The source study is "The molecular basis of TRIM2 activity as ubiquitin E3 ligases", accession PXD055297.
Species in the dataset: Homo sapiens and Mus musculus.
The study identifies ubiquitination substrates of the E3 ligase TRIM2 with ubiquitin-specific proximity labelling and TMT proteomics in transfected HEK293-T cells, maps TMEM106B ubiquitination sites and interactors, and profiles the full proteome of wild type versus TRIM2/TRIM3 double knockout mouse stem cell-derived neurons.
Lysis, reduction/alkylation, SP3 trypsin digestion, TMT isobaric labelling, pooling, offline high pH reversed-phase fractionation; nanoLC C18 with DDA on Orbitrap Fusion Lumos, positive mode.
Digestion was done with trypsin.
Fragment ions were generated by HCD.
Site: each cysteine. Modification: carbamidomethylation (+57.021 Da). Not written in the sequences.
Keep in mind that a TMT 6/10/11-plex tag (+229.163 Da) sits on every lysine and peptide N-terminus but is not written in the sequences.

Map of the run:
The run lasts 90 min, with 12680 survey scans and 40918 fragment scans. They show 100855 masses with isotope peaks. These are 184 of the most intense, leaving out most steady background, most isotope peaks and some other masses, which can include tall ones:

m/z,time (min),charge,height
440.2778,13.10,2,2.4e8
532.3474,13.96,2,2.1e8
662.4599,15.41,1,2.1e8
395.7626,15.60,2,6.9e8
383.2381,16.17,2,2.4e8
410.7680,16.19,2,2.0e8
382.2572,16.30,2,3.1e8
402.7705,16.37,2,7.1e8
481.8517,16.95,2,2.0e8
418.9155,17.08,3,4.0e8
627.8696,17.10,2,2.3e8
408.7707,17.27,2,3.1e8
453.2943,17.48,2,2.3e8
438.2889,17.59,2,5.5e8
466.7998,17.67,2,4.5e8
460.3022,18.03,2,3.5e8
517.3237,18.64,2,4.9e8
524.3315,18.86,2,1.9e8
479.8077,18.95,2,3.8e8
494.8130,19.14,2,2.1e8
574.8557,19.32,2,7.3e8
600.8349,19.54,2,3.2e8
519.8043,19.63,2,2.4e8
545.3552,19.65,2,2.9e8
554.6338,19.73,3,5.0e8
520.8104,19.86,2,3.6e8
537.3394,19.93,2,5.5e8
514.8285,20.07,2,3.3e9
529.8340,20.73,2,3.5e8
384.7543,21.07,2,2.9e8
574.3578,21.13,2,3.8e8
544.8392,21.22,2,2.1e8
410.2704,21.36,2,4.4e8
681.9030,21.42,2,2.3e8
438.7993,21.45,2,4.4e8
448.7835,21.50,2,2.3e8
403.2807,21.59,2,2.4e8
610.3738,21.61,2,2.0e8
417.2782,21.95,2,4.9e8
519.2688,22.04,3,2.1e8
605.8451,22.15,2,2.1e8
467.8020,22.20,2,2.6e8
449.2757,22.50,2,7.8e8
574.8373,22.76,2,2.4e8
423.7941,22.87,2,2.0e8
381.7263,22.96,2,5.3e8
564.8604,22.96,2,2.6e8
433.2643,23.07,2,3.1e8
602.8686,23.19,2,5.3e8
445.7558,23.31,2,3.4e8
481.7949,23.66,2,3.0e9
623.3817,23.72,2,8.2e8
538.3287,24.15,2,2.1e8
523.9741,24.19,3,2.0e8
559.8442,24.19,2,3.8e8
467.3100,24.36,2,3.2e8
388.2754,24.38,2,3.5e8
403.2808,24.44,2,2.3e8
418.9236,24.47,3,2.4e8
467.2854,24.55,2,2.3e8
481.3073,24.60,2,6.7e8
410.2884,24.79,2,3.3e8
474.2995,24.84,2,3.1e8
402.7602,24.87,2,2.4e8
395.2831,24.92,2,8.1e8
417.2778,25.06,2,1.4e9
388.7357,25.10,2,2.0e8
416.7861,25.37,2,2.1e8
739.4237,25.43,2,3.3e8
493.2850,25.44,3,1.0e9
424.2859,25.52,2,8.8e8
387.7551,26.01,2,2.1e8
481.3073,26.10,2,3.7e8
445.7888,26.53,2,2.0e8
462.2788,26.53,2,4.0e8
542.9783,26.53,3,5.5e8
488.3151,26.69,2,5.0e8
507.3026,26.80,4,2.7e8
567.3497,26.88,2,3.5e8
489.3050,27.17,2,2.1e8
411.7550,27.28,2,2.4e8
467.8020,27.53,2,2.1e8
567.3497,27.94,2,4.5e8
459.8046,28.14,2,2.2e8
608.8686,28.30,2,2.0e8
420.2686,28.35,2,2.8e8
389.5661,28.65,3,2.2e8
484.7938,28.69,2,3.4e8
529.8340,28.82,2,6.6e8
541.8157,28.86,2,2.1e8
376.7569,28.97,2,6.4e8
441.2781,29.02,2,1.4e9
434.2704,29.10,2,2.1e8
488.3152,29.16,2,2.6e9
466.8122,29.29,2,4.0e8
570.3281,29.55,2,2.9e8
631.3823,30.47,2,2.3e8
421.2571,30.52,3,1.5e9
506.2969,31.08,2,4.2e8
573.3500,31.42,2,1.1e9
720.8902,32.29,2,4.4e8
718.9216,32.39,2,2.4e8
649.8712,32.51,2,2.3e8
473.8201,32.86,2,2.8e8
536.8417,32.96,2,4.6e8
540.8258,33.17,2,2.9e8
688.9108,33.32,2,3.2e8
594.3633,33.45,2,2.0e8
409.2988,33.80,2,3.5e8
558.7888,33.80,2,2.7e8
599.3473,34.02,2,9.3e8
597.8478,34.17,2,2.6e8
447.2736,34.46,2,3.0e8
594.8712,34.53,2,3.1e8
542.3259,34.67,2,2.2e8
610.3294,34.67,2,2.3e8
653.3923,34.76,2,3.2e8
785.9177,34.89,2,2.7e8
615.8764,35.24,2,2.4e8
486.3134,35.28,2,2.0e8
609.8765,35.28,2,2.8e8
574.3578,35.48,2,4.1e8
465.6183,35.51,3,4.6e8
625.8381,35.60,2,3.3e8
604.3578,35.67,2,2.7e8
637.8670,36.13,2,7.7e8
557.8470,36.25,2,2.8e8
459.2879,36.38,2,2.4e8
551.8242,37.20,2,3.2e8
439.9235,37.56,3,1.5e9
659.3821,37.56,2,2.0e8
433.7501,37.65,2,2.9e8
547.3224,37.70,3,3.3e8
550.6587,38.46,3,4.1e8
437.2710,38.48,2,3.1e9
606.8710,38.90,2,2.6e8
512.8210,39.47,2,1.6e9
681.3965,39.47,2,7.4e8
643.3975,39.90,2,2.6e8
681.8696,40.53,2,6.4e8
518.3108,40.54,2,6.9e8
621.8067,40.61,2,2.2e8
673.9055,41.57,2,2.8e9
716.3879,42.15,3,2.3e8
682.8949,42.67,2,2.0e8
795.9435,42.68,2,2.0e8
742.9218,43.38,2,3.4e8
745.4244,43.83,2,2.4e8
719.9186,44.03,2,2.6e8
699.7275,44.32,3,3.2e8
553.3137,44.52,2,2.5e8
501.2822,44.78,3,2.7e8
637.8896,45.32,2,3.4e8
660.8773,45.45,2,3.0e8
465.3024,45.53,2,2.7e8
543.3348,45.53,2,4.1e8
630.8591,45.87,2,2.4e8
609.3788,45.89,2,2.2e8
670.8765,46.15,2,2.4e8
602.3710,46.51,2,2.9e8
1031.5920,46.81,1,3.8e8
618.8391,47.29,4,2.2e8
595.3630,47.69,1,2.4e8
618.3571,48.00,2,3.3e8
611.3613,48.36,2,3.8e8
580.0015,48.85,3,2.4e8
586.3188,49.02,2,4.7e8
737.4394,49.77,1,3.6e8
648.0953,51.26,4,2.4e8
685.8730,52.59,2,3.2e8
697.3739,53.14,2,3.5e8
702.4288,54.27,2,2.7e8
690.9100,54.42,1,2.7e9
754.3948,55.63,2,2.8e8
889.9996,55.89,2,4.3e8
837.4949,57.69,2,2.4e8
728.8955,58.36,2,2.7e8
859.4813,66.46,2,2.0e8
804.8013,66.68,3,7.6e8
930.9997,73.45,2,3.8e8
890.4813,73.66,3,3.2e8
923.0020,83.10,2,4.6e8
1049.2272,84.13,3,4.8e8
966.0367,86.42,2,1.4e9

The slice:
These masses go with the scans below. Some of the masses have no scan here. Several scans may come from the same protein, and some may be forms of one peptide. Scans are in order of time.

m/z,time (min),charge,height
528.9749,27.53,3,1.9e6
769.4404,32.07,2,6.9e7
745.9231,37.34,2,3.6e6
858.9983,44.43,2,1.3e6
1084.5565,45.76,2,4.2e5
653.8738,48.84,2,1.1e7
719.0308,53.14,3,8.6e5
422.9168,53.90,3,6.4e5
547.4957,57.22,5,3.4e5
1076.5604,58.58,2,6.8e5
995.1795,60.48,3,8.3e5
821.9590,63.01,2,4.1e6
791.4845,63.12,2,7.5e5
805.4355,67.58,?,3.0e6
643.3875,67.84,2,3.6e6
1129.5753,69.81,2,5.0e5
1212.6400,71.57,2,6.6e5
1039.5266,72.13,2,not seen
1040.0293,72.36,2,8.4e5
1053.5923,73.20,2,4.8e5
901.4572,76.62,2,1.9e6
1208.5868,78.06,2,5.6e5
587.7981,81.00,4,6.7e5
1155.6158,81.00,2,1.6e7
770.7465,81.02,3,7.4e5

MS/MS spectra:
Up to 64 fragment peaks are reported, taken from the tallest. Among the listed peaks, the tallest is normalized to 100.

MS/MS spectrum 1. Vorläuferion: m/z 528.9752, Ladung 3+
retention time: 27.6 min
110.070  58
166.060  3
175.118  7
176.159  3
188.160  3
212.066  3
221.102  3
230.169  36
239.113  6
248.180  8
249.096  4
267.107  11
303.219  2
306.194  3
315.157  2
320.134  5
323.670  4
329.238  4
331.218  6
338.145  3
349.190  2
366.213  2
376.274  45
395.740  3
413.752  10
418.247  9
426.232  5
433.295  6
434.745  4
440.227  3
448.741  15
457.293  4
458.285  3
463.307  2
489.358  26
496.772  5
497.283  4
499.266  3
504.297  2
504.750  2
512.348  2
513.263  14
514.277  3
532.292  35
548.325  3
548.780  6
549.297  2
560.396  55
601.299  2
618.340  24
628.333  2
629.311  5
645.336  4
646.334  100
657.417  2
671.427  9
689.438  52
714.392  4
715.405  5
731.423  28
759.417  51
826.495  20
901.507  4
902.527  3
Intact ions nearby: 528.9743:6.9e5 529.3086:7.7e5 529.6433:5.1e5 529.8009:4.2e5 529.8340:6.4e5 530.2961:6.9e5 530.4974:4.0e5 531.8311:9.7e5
Candidate peptides:
#1 TSNNIHEAIK, secure, 99%
Fragment matches:
y1: 376.274
y2: 489.358
y3: 560.396
y4: 689.438
y5: 826.495
y5^2+: 413.752
b1: 331.218
b2: 418.247
b3: 532.292
b4: 646.334
b5: 759.417
b6^2+: 448.741
b7^2+: 513.263
b8^2+: 548.780
y4-18: 671.427
b3-18: 514.277
b4-17: 629.311
b6-17^2+: 440.227
b7-17^2+: 504.750
a1: 303.219
a3: 504.297
a4: 618.340
a5: 731.423
internal HE-28: 239.113
internal HE-18: 249.096
internal HE: 267.107
internal HEA-18: 320.134
internal HEA: 338.145
Imm-H: 110.070
intact tag: 230.169

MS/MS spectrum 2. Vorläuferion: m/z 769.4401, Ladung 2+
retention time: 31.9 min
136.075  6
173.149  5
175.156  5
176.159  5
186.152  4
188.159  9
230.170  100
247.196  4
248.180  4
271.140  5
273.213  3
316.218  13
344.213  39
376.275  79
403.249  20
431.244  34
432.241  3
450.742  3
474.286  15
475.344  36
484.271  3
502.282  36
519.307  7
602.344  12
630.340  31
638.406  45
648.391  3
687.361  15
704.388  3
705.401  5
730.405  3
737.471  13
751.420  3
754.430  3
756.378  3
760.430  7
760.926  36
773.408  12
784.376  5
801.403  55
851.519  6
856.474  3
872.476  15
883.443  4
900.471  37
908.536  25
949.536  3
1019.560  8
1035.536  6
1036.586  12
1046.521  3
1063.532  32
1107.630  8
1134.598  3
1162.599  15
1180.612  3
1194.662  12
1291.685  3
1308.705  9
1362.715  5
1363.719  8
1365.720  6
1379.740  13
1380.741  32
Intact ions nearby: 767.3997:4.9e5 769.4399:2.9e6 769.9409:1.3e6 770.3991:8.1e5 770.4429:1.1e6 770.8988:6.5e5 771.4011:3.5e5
Candidate peptides:
#1 NSAQGNVYVK, secure, 99%
Fragment matches:
y1: 376.275
y2: 475.344
y3: 638.406
y4: 737.471
y5: 851.519
y6: 908.536
y7: 1036.586
y8: 1107.630
y9: 1194.662
b1: 344.213
b2: 431.244
b3: 502.282
b4: 630.340
b5: 687.361
b6: 801.403
b7: 900.471
b8: 1063.532
b9: 1162.599
y7-17: 1019.560
b3-18: 484.271
b6-17: 784.376
b7-17: 883.443
a1: 316.218
a2: 403.249
a3: 474.286
a4: 602.344
a6: 773.408
a7: 872.476
a8: 1035.536
prec-18^2+: 760.430
prec-17^2+: 760.926
internal GNV: 271.140
Imm-Y: 136.075
intact tag: 230.170

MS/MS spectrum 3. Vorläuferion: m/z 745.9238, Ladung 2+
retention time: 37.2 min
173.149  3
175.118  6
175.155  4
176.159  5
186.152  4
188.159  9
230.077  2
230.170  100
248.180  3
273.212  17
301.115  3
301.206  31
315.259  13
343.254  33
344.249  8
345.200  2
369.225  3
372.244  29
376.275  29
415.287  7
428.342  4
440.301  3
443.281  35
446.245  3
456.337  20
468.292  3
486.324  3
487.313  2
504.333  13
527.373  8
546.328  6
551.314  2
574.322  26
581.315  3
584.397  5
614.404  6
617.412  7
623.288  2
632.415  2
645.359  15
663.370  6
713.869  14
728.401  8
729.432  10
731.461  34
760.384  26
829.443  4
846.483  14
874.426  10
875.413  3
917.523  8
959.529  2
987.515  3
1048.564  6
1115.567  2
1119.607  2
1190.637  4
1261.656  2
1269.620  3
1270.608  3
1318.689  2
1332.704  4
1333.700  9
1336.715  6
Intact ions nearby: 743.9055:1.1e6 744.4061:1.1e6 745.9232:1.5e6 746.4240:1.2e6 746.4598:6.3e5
Candidate peptides:
#1 AAAMAN[Deamidated]NLQK, secure, 99%
Fragment matches:
y1: 376.275
y2: 504.333
y3: 617.412
y4: 731.461
y5: 846.483
y6: 917.523
y7: 1048.564
y8: 1119.607
y9: 1190.637
b1: 301.206
b2: 372.244
b3: 443.281
b4: 574.322
b5: 645.359
b6: 760.384
b7: 874.426
b8: 987.515
b9: 1115.567
y2-18: 486.324
a1: 273.212
a2: 344.249
a3: 415.287
a4: 546.328
internal N[Deamidated]N: 230.077
internal AN[Deamidated]N: 301.115
intact tag: 230.170

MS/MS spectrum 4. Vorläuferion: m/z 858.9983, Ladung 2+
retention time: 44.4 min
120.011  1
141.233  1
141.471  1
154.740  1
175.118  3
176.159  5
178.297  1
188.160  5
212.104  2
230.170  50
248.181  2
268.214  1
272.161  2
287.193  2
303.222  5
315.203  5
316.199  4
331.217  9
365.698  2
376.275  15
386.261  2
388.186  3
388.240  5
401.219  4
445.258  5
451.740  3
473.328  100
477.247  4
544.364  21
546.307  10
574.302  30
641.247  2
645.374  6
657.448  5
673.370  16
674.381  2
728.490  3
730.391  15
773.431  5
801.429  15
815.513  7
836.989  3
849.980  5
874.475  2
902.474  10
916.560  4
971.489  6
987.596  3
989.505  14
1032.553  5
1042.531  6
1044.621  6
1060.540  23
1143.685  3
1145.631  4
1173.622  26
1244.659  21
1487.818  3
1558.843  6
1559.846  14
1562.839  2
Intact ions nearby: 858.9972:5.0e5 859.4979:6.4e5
Candidate peptides:
#1 TGGEVGATSALAPK, secure, 99%
Fragment matches:
y1: 376.275
y2: 473.328
y3: 544.364
y4: 657.448
y5: 728.490
y6: 815.513
y7: 916.560
y8: 987.596
y9: 1044.621
y10: 1143.685
b1: 331.217
b2: 388.240
b3: 445.258
b4: 574.302
b5: 673.370
b6: 730.391
b7: 801.429
b8: 902.474
b9: 989.505
b10: 1060.540
b11: 1173.622
b12: 1244.659
b9-18: 971.489
b10-18: 1042.531
a1: 303.222
a4: 546.307
a5: 645.374
a7: 773.431
a8: 874.475
a10: 1032.553
a11: 1145.631
prec-18^2+: 849.980
internal SAL: 272.161
intact tag: 230.170

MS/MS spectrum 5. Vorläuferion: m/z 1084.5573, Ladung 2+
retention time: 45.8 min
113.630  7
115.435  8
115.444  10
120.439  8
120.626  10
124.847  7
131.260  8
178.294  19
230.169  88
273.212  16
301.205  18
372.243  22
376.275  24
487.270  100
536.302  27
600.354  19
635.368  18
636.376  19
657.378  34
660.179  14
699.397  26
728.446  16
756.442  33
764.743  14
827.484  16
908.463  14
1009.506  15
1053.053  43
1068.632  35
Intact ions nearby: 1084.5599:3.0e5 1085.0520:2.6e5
Candidate peptides:
#1 AADIGVAM[Oxidation]GQTGTDVCK, secure, 99%
Fragment matches:
y1: 376.275
y2: 536.302
y3: 635.368
y6: 908.463
y7: 1009.506
b1: 301.205
b2: 372.243
b3: 487.270
b4: 600.354
b5: 657.378
b6: 756.442
b7: 827.484
a1: 273.212
a6: 728.446
intact tag: 230.169

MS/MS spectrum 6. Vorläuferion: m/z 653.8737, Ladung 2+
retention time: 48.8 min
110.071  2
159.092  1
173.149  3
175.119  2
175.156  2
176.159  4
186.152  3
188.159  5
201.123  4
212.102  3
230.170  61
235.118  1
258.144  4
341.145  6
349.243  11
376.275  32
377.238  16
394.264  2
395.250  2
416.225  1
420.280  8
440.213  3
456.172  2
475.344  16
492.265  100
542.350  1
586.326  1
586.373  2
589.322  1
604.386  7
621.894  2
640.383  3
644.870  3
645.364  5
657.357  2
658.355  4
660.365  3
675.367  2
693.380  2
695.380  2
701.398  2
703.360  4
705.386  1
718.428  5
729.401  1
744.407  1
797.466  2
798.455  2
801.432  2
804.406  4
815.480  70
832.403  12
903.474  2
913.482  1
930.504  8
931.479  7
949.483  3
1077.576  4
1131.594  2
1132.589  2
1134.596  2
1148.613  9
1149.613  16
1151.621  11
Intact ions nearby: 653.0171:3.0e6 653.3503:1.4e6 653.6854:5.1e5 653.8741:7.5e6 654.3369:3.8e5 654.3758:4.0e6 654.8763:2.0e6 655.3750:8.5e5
Candidate peptides:
#1 FDPNEVK, secure, 99%
Fragment matches:
y1: 376.275
y2: 475.344
y3: 604.386
y4: 718.428
y5: 815.480
y6: 930.504
b1: 377.238
b2: 492.265
b3: 589.322
b4: 703.360
b5: 832.403
b6: 931.479
y3-18: 586.373
y4-17: 701.398
y5-18: 797.466
y5-17: 798.455
y6-17: 913.482
a1: 349.243
a4: 675.367
a5: 804.406
a6: 903.474
prec-18^2+: 644.870
prec-17^2+: 645.364
internal PN: 212.102
internal PNE: 341.145
internal PNEV: 440.213
internal DPNE: 456.172
intact tag: 230.170

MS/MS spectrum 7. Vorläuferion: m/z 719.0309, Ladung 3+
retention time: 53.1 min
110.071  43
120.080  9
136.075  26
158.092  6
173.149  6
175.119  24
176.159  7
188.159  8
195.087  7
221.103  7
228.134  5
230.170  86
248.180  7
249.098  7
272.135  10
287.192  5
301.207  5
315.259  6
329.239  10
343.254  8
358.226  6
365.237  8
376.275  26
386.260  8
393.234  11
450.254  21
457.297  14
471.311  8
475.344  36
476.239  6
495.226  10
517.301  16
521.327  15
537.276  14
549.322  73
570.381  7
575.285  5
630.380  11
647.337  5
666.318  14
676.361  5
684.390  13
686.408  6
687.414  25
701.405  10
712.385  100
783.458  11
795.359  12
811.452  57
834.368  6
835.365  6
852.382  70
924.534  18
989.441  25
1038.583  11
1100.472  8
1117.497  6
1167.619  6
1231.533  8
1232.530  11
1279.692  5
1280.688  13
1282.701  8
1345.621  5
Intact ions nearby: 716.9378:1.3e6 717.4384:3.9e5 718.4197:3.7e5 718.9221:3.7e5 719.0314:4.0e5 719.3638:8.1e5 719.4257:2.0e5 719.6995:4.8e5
Candidate peptides:
#1 YGVYVINQHGEETFNR, secure, 99%
Fragment matches:
y1: 175.119
y4: 537.276
y5: 666.318
y6: 795.359
y7: 852.382
y8: 989.441
y8^2+: 495.226
y9: 1117.497
y10: 1231.533
b1: 393.234
b2: 450.254
b3: 549.322
b4: 712.385
b5: 811.452
b6: 924.534
b7: 1038.583
y1-17: 158.092
y2-17: 272.135
y7-18: 834.368
y9-17: 1100.472
a1: 365.237
a3: 521.327
a4: 684.390
a5: 783.458
internal HG: 195.087
internal IN: 228.134
Imm-H: 110.071
Imm-F: 120.080
Imm-Y: 136.075
intact tag: 230.170
y7-18 iso1: 835.365
y10 iso1: 1232.530

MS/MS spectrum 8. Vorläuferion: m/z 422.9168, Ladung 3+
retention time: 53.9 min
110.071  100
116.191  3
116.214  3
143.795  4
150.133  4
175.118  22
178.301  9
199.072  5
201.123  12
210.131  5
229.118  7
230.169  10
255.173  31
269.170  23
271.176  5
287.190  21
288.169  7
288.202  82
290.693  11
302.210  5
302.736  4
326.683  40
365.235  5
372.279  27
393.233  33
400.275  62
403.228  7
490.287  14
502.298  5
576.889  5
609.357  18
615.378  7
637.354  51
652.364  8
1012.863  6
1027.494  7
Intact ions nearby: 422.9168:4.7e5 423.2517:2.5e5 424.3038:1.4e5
Candidate peptides:
#1 GLHDLVDIR, secure, 99%
Fragment matches:
y1: 175.118
y2: 288.202
y3: 403.228
y4: 502.298
y5: 615.378
b1: 287.190
b2: 400.275
b3^2+: 269.170
b4: 652.364
b4^2+: 326.683
y2-17: 271.176
a2: 372.279
internal DL-28: 201.123
internal DL: 229.118
Imm-H: 110.071
intact tag: 230.169

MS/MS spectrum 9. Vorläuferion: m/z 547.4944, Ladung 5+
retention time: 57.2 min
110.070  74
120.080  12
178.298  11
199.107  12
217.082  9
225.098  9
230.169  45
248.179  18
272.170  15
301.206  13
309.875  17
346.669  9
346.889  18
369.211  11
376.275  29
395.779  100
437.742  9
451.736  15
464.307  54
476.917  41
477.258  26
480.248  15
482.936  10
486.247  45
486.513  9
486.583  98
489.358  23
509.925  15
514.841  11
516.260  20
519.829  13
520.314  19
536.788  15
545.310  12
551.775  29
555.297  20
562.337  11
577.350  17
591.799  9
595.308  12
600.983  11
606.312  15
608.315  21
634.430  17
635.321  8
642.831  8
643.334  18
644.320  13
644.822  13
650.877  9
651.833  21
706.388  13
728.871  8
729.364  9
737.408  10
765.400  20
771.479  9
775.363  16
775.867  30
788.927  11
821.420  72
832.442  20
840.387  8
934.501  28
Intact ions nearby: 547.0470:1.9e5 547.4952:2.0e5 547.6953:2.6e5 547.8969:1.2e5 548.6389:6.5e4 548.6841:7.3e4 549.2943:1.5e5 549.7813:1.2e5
Candidate peptides: unassigned

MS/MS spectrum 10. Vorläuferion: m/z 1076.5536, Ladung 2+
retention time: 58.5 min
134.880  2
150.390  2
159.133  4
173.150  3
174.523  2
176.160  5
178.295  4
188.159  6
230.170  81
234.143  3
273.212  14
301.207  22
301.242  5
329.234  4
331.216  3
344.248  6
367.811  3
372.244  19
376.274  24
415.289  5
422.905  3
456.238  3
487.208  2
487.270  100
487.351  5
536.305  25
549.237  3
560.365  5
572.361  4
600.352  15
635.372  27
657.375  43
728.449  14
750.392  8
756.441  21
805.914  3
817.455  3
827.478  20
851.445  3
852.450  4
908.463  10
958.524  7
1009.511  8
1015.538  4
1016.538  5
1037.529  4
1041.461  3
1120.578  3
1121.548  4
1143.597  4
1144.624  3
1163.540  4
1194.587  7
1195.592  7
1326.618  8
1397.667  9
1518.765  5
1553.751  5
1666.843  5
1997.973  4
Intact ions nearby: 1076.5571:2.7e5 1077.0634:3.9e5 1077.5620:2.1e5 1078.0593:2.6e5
Compared with scan 5, this peptide measures about 16.01 Da lighter. Recurring here: that scan's b5, b6, b7, y1, y2, y3, y6 and y7.
Candidate peptides:
#1 AADIGVAMGQTGTDVCK, probable, 90%
Fragment matches:
y1: 376.274
y2: 536.305
y3: 635.372
y4: 750.392
y5: 851.445
y6: 908.463
y7: 1009.511
y9: 1194.587
b1: 301.207
b2: 372.244
b3: 487.270
b4: 600.352
b5: 657.375
b6: 756.441
b7: 827.478
b8: 958.524
b9: 1015.538
b10: 1143.597
a1: 273.212
a2: 344.248
a4: 572.361
a6: 728.449
intact tag: 230.170
b9 iso1: 1016.538
y9 iso1: 1195.592

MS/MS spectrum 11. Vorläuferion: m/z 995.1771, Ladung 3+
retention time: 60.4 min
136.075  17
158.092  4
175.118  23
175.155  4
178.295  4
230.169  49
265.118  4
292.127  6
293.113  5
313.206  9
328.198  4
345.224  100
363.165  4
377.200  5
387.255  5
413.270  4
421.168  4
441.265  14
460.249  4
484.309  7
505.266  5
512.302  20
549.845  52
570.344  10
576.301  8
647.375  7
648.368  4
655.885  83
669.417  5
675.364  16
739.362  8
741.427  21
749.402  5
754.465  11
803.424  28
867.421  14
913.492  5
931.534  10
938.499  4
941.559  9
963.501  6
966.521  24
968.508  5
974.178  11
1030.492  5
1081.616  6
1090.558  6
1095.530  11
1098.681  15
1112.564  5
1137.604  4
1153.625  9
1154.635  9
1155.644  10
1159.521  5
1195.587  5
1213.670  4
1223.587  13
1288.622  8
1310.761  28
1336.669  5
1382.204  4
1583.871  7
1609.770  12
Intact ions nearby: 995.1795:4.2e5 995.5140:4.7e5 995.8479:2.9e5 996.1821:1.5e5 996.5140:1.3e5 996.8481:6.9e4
Candidate peptides:
#1 M[Oxidation]QAYQYEQISADPDKPLADGIR, secure, 99%
Fragment matches:
y1: 175.118
y3: 345.224
y4: 460.249
y7: 741.427
y8: 1098.681
y8^2+: 549.845
y10: 1310.761
y10^2+: 655.885
y13: 1583.871
b1: 377.200
b2: 505.266
b3: 576.301
b4: 739.362
b5: 867.421
b6: 1030.492
b7: 1159.521
y1-17: 158.092
y3-17: 328.198
y10-17^2+: 647.375
y16-18^2+: 968.508
b2-64: 441.265
b3-64: 512.302
b4-64: 675.364
b5-64: 803.424
b7-64: 1095.530
b8-64: 1223.587
b9-64: 1336.669
b12-64: 1609.770
internal YE-28: 265.118
internal YQ: 292.127
internal YE: 293.113
internal QAY: 363.165
internal QYE: 421.168
internal PDK: 570.344
Imm-Y: 136.075
intact tag: 230.169

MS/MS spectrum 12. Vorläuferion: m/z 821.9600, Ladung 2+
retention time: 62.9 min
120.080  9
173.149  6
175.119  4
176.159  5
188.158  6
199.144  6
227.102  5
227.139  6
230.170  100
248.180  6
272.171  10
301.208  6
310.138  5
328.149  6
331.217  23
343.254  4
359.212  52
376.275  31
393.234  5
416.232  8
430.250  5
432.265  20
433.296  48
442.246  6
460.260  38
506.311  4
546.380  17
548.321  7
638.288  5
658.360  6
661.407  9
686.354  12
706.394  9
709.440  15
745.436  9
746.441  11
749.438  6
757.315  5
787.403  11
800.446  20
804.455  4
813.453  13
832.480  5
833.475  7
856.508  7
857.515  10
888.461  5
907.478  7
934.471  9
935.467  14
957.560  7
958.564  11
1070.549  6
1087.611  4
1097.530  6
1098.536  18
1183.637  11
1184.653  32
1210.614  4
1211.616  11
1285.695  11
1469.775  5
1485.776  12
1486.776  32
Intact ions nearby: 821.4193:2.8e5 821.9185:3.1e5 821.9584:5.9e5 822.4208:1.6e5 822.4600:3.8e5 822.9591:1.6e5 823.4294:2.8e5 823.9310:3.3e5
Candidate peptides:
#1 ETPETFYIGK, secure, 99%
Fragment matches:
y1: 376.275
y2: 433.296
y3: 546.380
y4: 709.440
y5: 856.508
y6: 957.560
b1: 359.212
b2: 460.260
b4: 686.354
b5: 787.403
b6: 934.471
b7: 1097.530
b8: 1210.614
b2-18: 442.246
a1: 331.217
a2: 432.265
a4: 658.360
internal PE: 227.102
internal TPE-18: 310.138
internal TPE: 328.149
Imm-F: 120.080
intact tag: 230.170

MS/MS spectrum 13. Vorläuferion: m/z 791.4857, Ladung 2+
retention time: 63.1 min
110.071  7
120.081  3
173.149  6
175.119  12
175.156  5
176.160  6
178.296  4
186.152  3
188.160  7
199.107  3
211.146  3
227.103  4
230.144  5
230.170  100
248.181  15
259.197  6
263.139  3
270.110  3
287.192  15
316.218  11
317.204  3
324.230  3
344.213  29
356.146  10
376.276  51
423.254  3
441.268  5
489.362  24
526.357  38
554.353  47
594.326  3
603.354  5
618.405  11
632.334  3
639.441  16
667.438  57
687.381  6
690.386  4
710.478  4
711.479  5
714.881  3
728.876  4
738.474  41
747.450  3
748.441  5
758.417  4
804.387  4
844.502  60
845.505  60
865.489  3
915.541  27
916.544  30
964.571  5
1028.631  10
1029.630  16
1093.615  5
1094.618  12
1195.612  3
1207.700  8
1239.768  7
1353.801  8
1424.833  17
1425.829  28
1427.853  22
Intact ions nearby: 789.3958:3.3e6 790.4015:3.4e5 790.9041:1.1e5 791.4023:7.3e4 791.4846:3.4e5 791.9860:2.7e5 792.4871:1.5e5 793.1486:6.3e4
Candidate peptides:
#1 GGPILAPEEIK, secure, 99%
Fragment matches:
y1: 376.276
y2: 489.362
y3: 618.405
y4: 747.450
y5: 844.502
y6: 915.541
y7: 1028.631
b1: 287.192
b2: 344.213
b3: 441.268
b4: 554.353
b5: 667.438
b6: 738.474
b8: 964.571
b9: 1093.615
b3-18: 423.254
a1: 259.197
a2: 316.218
a4: 526.357
a5: 639.441
a6: 710.478
internal PE-28: 199.107
internal PI: 211.146
internal PE: 227.103
internal PIL: 324.230
internal PEE: 356.146
intact tag: 230.170
y5 iso1: 845.505
y6 iso1: 916.544

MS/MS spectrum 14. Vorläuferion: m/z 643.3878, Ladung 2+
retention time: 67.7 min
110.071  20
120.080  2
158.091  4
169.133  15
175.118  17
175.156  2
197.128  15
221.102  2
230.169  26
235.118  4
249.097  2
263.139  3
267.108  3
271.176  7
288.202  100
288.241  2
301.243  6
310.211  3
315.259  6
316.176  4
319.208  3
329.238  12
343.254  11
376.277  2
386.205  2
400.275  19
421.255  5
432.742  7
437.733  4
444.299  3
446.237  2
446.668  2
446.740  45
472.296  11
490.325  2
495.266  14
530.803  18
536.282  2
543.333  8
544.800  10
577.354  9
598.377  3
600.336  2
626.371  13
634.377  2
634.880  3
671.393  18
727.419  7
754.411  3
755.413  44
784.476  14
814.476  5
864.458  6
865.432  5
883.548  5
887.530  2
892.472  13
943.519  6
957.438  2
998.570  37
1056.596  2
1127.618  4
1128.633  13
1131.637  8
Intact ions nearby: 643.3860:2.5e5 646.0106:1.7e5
Candidate peptides:
#1 LEAQLVDLR, secure, 99%
Fragment matches:
y1: 175.118
y2: 288.202
y7: 814.476
y8: 943.519
b1: 343.254
b2: 472.296
b3: 543.333
b4: 671.393
b5: 784.476
b6: 883.548
b7: 998.570
y1-17: 158.091
y2-17: 271.176
y3-17: 386.205
a1: 315.259
a2: 444.299
prec-18^2+: 634.377
intact tag: 230.169
prec-18^2+ iso1: 634.880

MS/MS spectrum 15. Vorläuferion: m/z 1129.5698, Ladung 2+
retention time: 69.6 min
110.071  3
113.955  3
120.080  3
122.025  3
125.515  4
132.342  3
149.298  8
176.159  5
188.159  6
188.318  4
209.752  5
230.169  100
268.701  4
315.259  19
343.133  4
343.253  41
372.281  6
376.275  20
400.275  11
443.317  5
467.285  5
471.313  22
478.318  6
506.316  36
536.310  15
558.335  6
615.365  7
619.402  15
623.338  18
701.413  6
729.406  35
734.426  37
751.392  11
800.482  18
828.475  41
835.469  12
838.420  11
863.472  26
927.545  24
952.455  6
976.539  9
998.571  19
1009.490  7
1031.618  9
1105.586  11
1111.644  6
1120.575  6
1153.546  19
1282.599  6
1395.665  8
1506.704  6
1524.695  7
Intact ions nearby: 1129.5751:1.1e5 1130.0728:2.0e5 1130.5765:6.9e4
Candidate peptides:
#1 LYLDELEGSGNSGASCK, secure, 99%
Fragment matches:
y1: 376.275
y2: 536.310
y3: 623.338
y5: 751.392
y6: 838.420
y7: 952.455
y8: 1009.490
y10: 1153.546
y11: 1282.599
y12: 1395.665
y13: 1524.695
b1: 343.253
b2: 506.316
b3: 619.402
b4: 734.426
b5: 863.472
b6: 976.539
b7: 1105.586
y13-18: 1506.704
a1: 315.259
a2: 478.318
a5: 835.469
prec-18^2+: 1120.575
intact tag: 230.169

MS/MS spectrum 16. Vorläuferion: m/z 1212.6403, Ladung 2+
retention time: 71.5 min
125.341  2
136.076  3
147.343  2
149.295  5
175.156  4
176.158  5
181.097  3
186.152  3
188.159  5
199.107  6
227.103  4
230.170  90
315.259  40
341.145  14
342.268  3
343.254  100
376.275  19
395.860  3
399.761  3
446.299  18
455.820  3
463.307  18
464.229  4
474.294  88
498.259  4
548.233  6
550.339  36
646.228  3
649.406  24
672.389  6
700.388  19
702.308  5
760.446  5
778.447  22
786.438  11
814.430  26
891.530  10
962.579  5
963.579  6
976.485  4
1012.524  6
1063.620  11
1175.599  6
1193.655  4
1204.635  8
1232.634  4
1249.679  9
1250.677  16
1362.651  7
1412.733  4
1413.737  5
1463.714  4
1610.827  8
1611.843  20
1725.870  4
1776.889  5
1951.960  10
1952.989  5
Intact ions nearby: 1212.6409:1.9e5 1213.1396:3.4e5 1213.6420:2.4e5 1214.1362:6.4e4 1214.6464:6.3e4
Candidate peptides:
#1 LMPENPTYGETAIEVSSK, secure, 99%
Fragment matches:
y1: 376.275
y2: 463.307
y3: 550.339
y4: 649.406
y5: 778.447
y6: 891.530
y7: 962.579
y8: 1063.620
y10: 1249.679
y11: 1412.733
y13: 1610.827
b1: 343.254
b2: 474.294
b4: 700.388
b5: 814.430
b7: 1012.524
b8: 1175.599
y5-18: 760.446
a1: 315.259
a2: 446.299
a4: 672.389
a5: 786.438
internal PT-18: 181.097
internal PT: 199.107
internal PE: 227.103
internal PEN: 341.145
internal PTYGE: 548.233
internal PENPTY: 702.308
Imm-Y: 136.076
intact tag: 230.170
y11 iso1: 1413.737

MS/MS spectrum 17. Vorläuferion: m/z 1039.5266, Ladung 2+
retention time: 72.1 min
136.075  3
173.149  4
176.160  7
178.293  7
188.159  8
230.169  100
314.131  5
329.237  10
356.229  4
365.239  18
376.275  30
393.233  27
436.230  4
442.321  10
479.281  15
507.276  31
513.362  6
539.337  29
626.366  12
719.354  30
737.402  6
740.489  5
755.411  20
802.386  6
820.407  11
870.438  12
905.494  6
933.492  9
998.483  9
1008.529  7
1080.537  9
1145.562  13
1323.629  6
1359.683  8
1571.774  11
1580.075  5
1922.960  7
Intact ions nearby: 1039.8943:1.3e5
Candidate peptides:
#1 YNPDTLFQDESYK, secure, 99%
Fragment matches:
y1: 376.275
y2: 539.337
y3: 626.366
y4: 755.411
y5: 870.438
y6: 998.483
y7: 1145.562
y9: 1359.683
y11: 1571.774
b1: 393.233
b2: 507.276
b4: 719.354
b5: 820.407
b6: 933.492
b9: 1323.629
y4-18: 737.402
b5-18: 802.386
a1: 365.239
a2: 479.281
a6: 905.494
internal PDT: 314.131
Imm-Y: 136.075
intact tag: 230.169

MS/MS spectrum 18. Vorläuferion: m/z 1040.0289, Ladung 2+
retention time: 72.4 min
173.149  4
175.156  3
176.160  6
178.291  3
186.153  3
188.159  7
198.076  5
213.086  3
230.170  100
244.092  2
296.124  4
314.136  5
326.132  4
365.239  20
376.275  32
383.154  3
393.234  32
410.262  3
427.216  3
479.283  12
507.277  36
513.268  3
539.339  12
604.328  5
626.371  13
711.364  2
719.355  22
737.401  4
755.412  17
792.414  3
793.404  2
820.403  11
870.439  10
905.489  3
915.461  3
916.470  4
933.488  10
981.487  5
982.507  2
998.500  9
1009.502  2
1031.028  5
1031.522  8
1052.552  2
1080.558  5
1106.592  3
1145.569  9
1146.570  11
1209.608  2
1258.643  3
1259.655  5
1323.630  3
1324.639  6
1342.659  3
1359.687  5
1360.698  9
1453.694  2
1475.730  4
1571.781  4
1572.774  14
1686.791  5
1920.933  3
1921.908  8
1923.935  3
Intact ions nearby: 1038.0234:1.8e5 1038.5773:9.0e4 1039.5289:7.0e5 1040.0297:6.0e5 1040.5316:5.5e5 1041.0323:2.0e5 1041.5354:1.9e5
Candidate peptides:
#1 YNPDTLFQDESYK selected as M+1, secure, 99%
Fragment matches:
y1: 376.275
y2: 539.339
y3: 626.371
y4: 755.412
y5: 870.439
y6: 998.500
y7: 1145.569
y8: 1258.643
y9: 1359.687
y11: 1571.781
b1: 393.234
b2: 507.277
b3: 604.328
b4: 719.355
b5: 820.403
b6: 933.488
b7: 1080.558
b9: 1323.630
y4-18: 737.401
a1: 365.239
a2: 479.283
a6: 905.489
internal PD: 213.086
internal QD: 244.092
internal PDT-18: 296.124
internal PDT: 314.136
internal PDTL: 427.216
intact tag: 230.170
y7 iso1: 1146.570
y8 iso1: 1259.655
b9 iso1: 1324.639
y9 iso1: 1360.698
y11 iso1: 1572.774

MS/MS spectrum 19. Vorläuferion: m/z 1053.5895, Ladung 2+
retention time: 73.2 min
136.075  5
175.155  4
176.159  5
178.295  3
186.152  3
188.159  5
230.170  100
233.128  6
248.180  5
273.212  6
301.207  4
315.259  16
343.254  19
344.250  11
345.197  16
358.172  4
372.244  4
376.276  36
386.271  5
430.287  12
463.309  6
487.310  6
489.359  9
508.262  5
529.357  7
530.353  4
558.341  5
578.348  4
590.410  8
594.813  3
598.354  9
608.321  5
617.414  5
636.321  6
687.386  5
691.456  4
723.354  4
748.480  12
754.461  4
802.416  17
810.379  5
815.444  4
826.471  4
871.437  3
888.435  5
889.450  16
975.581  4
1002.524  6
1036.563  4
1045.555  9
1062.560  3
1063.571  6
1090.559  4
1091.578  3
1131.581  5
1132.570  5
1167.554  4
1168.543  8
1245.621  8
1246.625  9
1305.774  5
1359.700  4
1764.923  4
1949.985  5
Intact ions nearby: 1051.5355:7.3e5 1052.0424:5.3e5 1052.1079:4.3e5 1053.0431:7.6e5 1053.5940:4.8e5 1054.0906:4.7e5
Candidate peptides:
#1 ISGAEDSIENIGTTIK, secure, 99%
Fragment matches:
y1: 376.276
y2: 489.359
y3: 590.410
y4: 691.456
y5: 748.480
b1: 343.254
b2: 430.287
b3: 487.310
b4: 558.341
b5: 687.386
b6: 802.416
b7: 889.450
b8: 1002.524
b9: 1131.581
b10: 1245.621
b7-18: 871.437
a1: 315.259
a4: 530.353
intact tag: 230.170
b10 iso1: 1246.625

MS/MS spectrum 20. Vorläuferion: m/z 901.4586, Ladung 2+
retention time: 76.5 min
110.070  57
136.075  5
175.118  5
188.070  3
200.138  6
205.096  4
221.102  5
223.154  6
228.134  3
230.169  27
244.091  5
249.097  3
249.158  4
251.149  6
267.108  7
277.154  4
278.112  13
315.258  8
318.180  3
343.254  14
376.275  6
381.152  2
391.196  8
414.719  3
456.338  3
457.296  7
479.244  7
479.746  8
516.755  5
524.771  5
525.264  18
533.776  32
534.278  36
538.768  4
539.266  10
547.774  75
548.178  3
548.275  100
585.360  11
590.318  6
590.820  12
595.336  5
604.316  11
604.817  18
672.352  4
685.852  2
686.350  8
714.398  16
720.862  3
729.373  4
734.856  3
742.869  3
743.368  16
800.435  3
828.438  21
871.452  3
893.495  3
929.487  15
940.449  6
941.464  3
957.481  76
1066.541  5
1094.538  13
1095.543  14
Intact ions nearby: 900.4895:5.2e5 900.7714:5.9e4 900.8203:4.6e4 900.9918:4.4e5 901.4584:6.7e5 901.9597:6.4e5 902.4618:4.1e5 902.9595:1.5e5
Candidate peptides:
#1 LNQENEHIYNLW, secure, 99%
Fragment matches:
y1: 205.096
y2: 318.180
b1: 343.254
b2: 457.296
b3: 585.360
b4: 714.398
b5: 828.438
b6: 957.481
b7: 1094.538
b7^2+: 547.774
b8^2+: 604.316
b9^2+: 685.852
b10^2+: 742.869
b6-17: 940.449
b7-18^2+: 538.768
b7-17^2+: 539.266
a1: 315.258
a6: 929.487
a7: 1066.541
internal NL-28: 200.138
internal HI-28: 223.154
internal NL: 228.134
internal EN: 244.091
internal EH-18: 249.097
internal IY-28: 249.158
internal HI: 251.149
internal EH: 267.108
internal IY: 277.154
internal YN: 278.112
internal NEH: 381.152
internal IYN: 391.196
Imm-H: 110.070
Imm-Y: 136.075
intact tag: 230.169
b7^2+ iso1: 548.275
b7 iso1: 1095.543

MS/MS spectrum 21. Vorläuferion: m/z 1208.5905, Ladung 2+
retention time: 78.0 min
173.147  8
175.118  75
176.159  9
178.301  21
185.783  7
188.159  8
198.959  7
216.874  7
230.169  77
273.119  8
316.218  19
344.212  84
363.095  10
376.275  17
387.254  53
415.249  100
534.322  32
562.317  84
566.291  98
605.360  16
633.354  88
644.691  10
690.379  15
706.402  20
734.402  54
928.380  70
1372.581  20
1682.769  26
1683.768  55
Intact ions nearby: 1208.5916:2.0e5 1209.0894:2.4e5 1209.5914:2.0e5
Candidate peptides:
#1 NAFATPTISLQDSCDYLDR, probable, 90%
Fragment matches:
y1: 175.118
y4: 566.291
y7: 928.380
y14: 1682.769
b1: 344.212
b2: 415.249
b3: 562.317
b4: 633.354
b5: 734.402
y2-17: 273.119
a1: 316.218
a2: 387.254
a3: 534.322
a4: 605.360
a5: 706.402
internal DSC: 363.095
intact tag: 230.169

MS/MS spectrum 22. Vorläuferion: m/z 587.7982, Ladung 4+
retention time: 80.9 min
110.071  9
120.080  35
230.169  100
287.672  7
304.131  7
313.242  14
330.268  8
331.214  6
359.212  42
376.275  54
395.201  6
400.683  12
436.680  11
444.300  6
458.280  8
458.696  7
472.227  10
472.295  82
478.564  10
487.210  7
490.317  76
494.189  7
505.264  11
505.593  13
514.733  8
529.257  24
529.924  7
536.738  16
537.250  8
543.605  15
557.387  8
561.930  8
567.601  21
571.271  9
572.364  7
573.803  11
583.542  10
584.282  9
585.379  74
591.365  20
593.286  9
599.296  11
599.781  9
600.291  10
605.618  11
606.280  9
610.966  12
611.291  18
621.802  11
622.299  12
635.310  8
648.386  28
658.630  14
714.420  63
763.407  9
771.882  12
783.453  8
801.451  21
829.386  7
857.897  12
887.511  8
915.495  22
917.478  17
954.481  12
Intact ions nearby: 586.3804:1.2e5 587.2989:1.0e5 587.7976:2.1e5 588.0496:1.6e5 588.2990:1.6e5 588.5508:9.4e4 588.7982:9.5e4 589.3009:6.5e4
Candidate peptides:
#1 ELLESNFTLVGDDGTNK + a calcium ion in place of two protons (+37.947 Da) (site open), probable, 90%
Fragment matches:
y1: 376.275
y2: 490.317
y3: 591.365
y4: 648.386
y5: 763.407
y6^2+: 458.696
y7^2+: 487.210
y8^2+: 536.738
y9^2+: 593.286
b1: 359.212
b2: 472.295
b3: 585.379
b4: 714.420
b5: 801.451
b6: 915.495
y3-17^2+: 287.672
y9-18^2+: 584.282
a1: 331.214
a2: 444.300
a3: 557.387
prec-17^4+: 583.542
Imm-F: 120.080
intact tag: 230.169

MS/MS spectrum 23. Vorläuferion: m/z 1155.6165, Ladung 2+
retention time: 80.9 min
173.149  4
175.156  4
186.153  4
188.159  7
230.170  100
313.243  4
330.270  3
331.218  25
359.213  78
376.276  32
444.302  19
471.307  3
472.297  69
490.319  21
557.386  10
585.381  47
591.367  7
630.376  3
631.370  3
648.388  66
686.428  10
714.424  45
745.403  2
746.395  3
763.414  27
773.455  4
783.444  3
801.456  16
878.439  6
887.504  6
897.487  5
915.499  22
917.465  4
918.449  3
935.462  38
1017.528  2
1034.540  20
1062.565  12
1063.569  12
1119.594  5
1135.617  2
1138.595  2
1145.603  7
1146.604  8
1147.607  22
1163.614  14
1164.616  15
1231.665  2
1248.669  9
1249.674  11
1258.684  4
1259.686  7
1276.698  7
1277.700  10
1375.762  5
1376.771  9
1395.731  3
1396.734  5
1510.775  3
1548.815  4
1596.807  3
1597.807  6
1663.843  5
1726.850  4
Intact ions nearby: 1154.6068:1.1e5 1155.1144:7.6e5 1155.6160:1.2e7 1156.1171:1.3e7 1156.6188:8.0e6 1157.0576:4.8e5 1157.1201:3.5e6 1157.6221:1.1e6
Relative to scan 22, the neutral mass is about 37.95 Da lighter. Shared peaks include scan 22's b4, b5, b6, y1, y2, y3, y4 and y5.
Candidate peptides:
#1 ELLESNFTLVGDDGTNK, secure, 99%
Fragment matches:
y1: 376.276
y2: 490.319
y3: 591.367
y4: 648.388
y5: 763.414
y6: 878.439
y7: 935.462
y8: 1034.540
y9: 1147.607
y10: 1248.669
y11: 1395.731
y13: 1596.807
b1: 359.213
b2: 472.297
b3: 585.381
b4: 714.424
b5: 801.456
b6: 915.499
b7: 1062.565
b8: 1163.614
b9: 1276.698
b10: 1375.762
y4-18: 630.376
y5-18: 745.403
y5-17: 746.395
b5-18: 783.444
b6-18: 897.487
b8-18: 1145.603
b9-18: 1258.684
a1: 331.218
a2: 444.302
a3: 557.386
a4: 686.428
a5: 773.455
a6: 887.504
a8: 1135.617
prec-18^2+: 1146.604
intact tag: 230.170
b7 iso1: 1063.569
b8 iso1: 1164.616
y10 iso1: 1249.674
b9-18 iso1: 1259.686
b9 iso1: 1277.700
y11 iso1: 1396.734

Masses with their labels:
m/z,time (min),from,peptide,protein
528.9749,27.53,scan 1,TSNNIHEAIK,Elp3
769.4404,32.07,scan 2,NSAQGNVYVK,Rbm39
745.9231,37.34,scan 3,AAAMAN[Deamidated]NLQK,Rbm39
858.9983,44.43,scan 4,TGGEVGATSALAPK,Rpl12
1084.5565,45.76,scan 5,AADIGVAM[Oxidation]GQTGTDVCK,Atp2c1
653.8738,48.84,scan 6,FDPNEVK,Rpl12
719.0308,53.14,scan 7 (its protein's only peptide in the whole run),YGVYVINQHGEETFNR,B4galt2 (rests on one peptide)
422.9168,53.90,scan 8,GLHDLVDIR,Brd8
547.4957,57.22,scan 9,unassigned,-
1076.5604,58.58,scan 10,AADIGVAMGQTGTDVCK,Atp2c1
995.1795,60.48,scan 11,M[Oxidation]QAYQYEQISADPDKPLADGIR,Supt6h
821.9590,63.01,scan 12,ETPETFYIGK,Supt6h
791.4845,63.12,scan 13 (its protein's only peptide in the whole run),GGPILAPEEIK,Ect2 (rests on one peptide)
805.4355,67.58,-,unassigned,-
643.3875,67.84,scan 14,LEAQLVDLR,Gopc
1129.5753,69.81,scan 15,LYLDELEGSGNSGASCK,Gopc
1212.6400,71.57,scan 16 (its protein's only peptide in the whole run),LMPENPTYGETAIEVSSK,Ltn1 (rests on one peptide)
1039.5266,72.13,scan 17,YNPDTLFQDESYK,Chd8
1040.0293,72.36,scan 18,YNPDTLFQDESYK selected as M+1,Chd8
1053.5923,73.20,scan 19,ISGAEDSIENIGTTIK,LINE-1 retrotransposable element ORF1 protein (O08905)
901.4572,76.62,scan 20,LNQENEHIYNLW,Ccdc47
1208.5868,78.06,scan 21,NAFATPTISLQDSCDYLDR,Supt6h
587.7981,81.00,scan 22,ELLESNFTLVGDDGTNK with a calcium ion in place of two protons (+37.947 Da); the site is not settled,Ccdc47
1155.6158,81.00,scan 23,ELLESNFTLVGDDGTNK,Ccdc47
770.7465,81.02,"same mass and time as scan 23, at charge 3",ELLESNFTLVGDDGTNK,Ccdc47

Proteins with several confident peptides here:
- Scans 2 and 3: 2 peptides of RNA-binding protein 39 (Rbm39, Q8VH51). These scans cover residues 235-244 and 468-477 of its 530 residues.
- Scans 4 and 6: 2 peptides of Large ribosomal subunit protein uL11 (Rpl12, P35979). These scans cover residues 5-11 and 18-31 of its 165 residues.
- Scans 11, 12 and 21: 3 peptides of Transcription elongation factor SPT6 (Supt6h, Q62383). These scans cover residues 323-341, 420-441 and 1156-1165 of its 1726 residues.
- Scans 14 and 15: 2 peptides of Golgi-associated PDZ and coiled-coil motif-containing protein (Gopc, Q8BH60). These scans cover residues 95-103 and 394-410 of its 463 residues.
- Scans 20, 22 and 23: 2 peptides of PAT complex subunit CCDC47 (Ccdc47, Q9D024). These scans cover residues 173-189 and 197-208 of its 483 residues.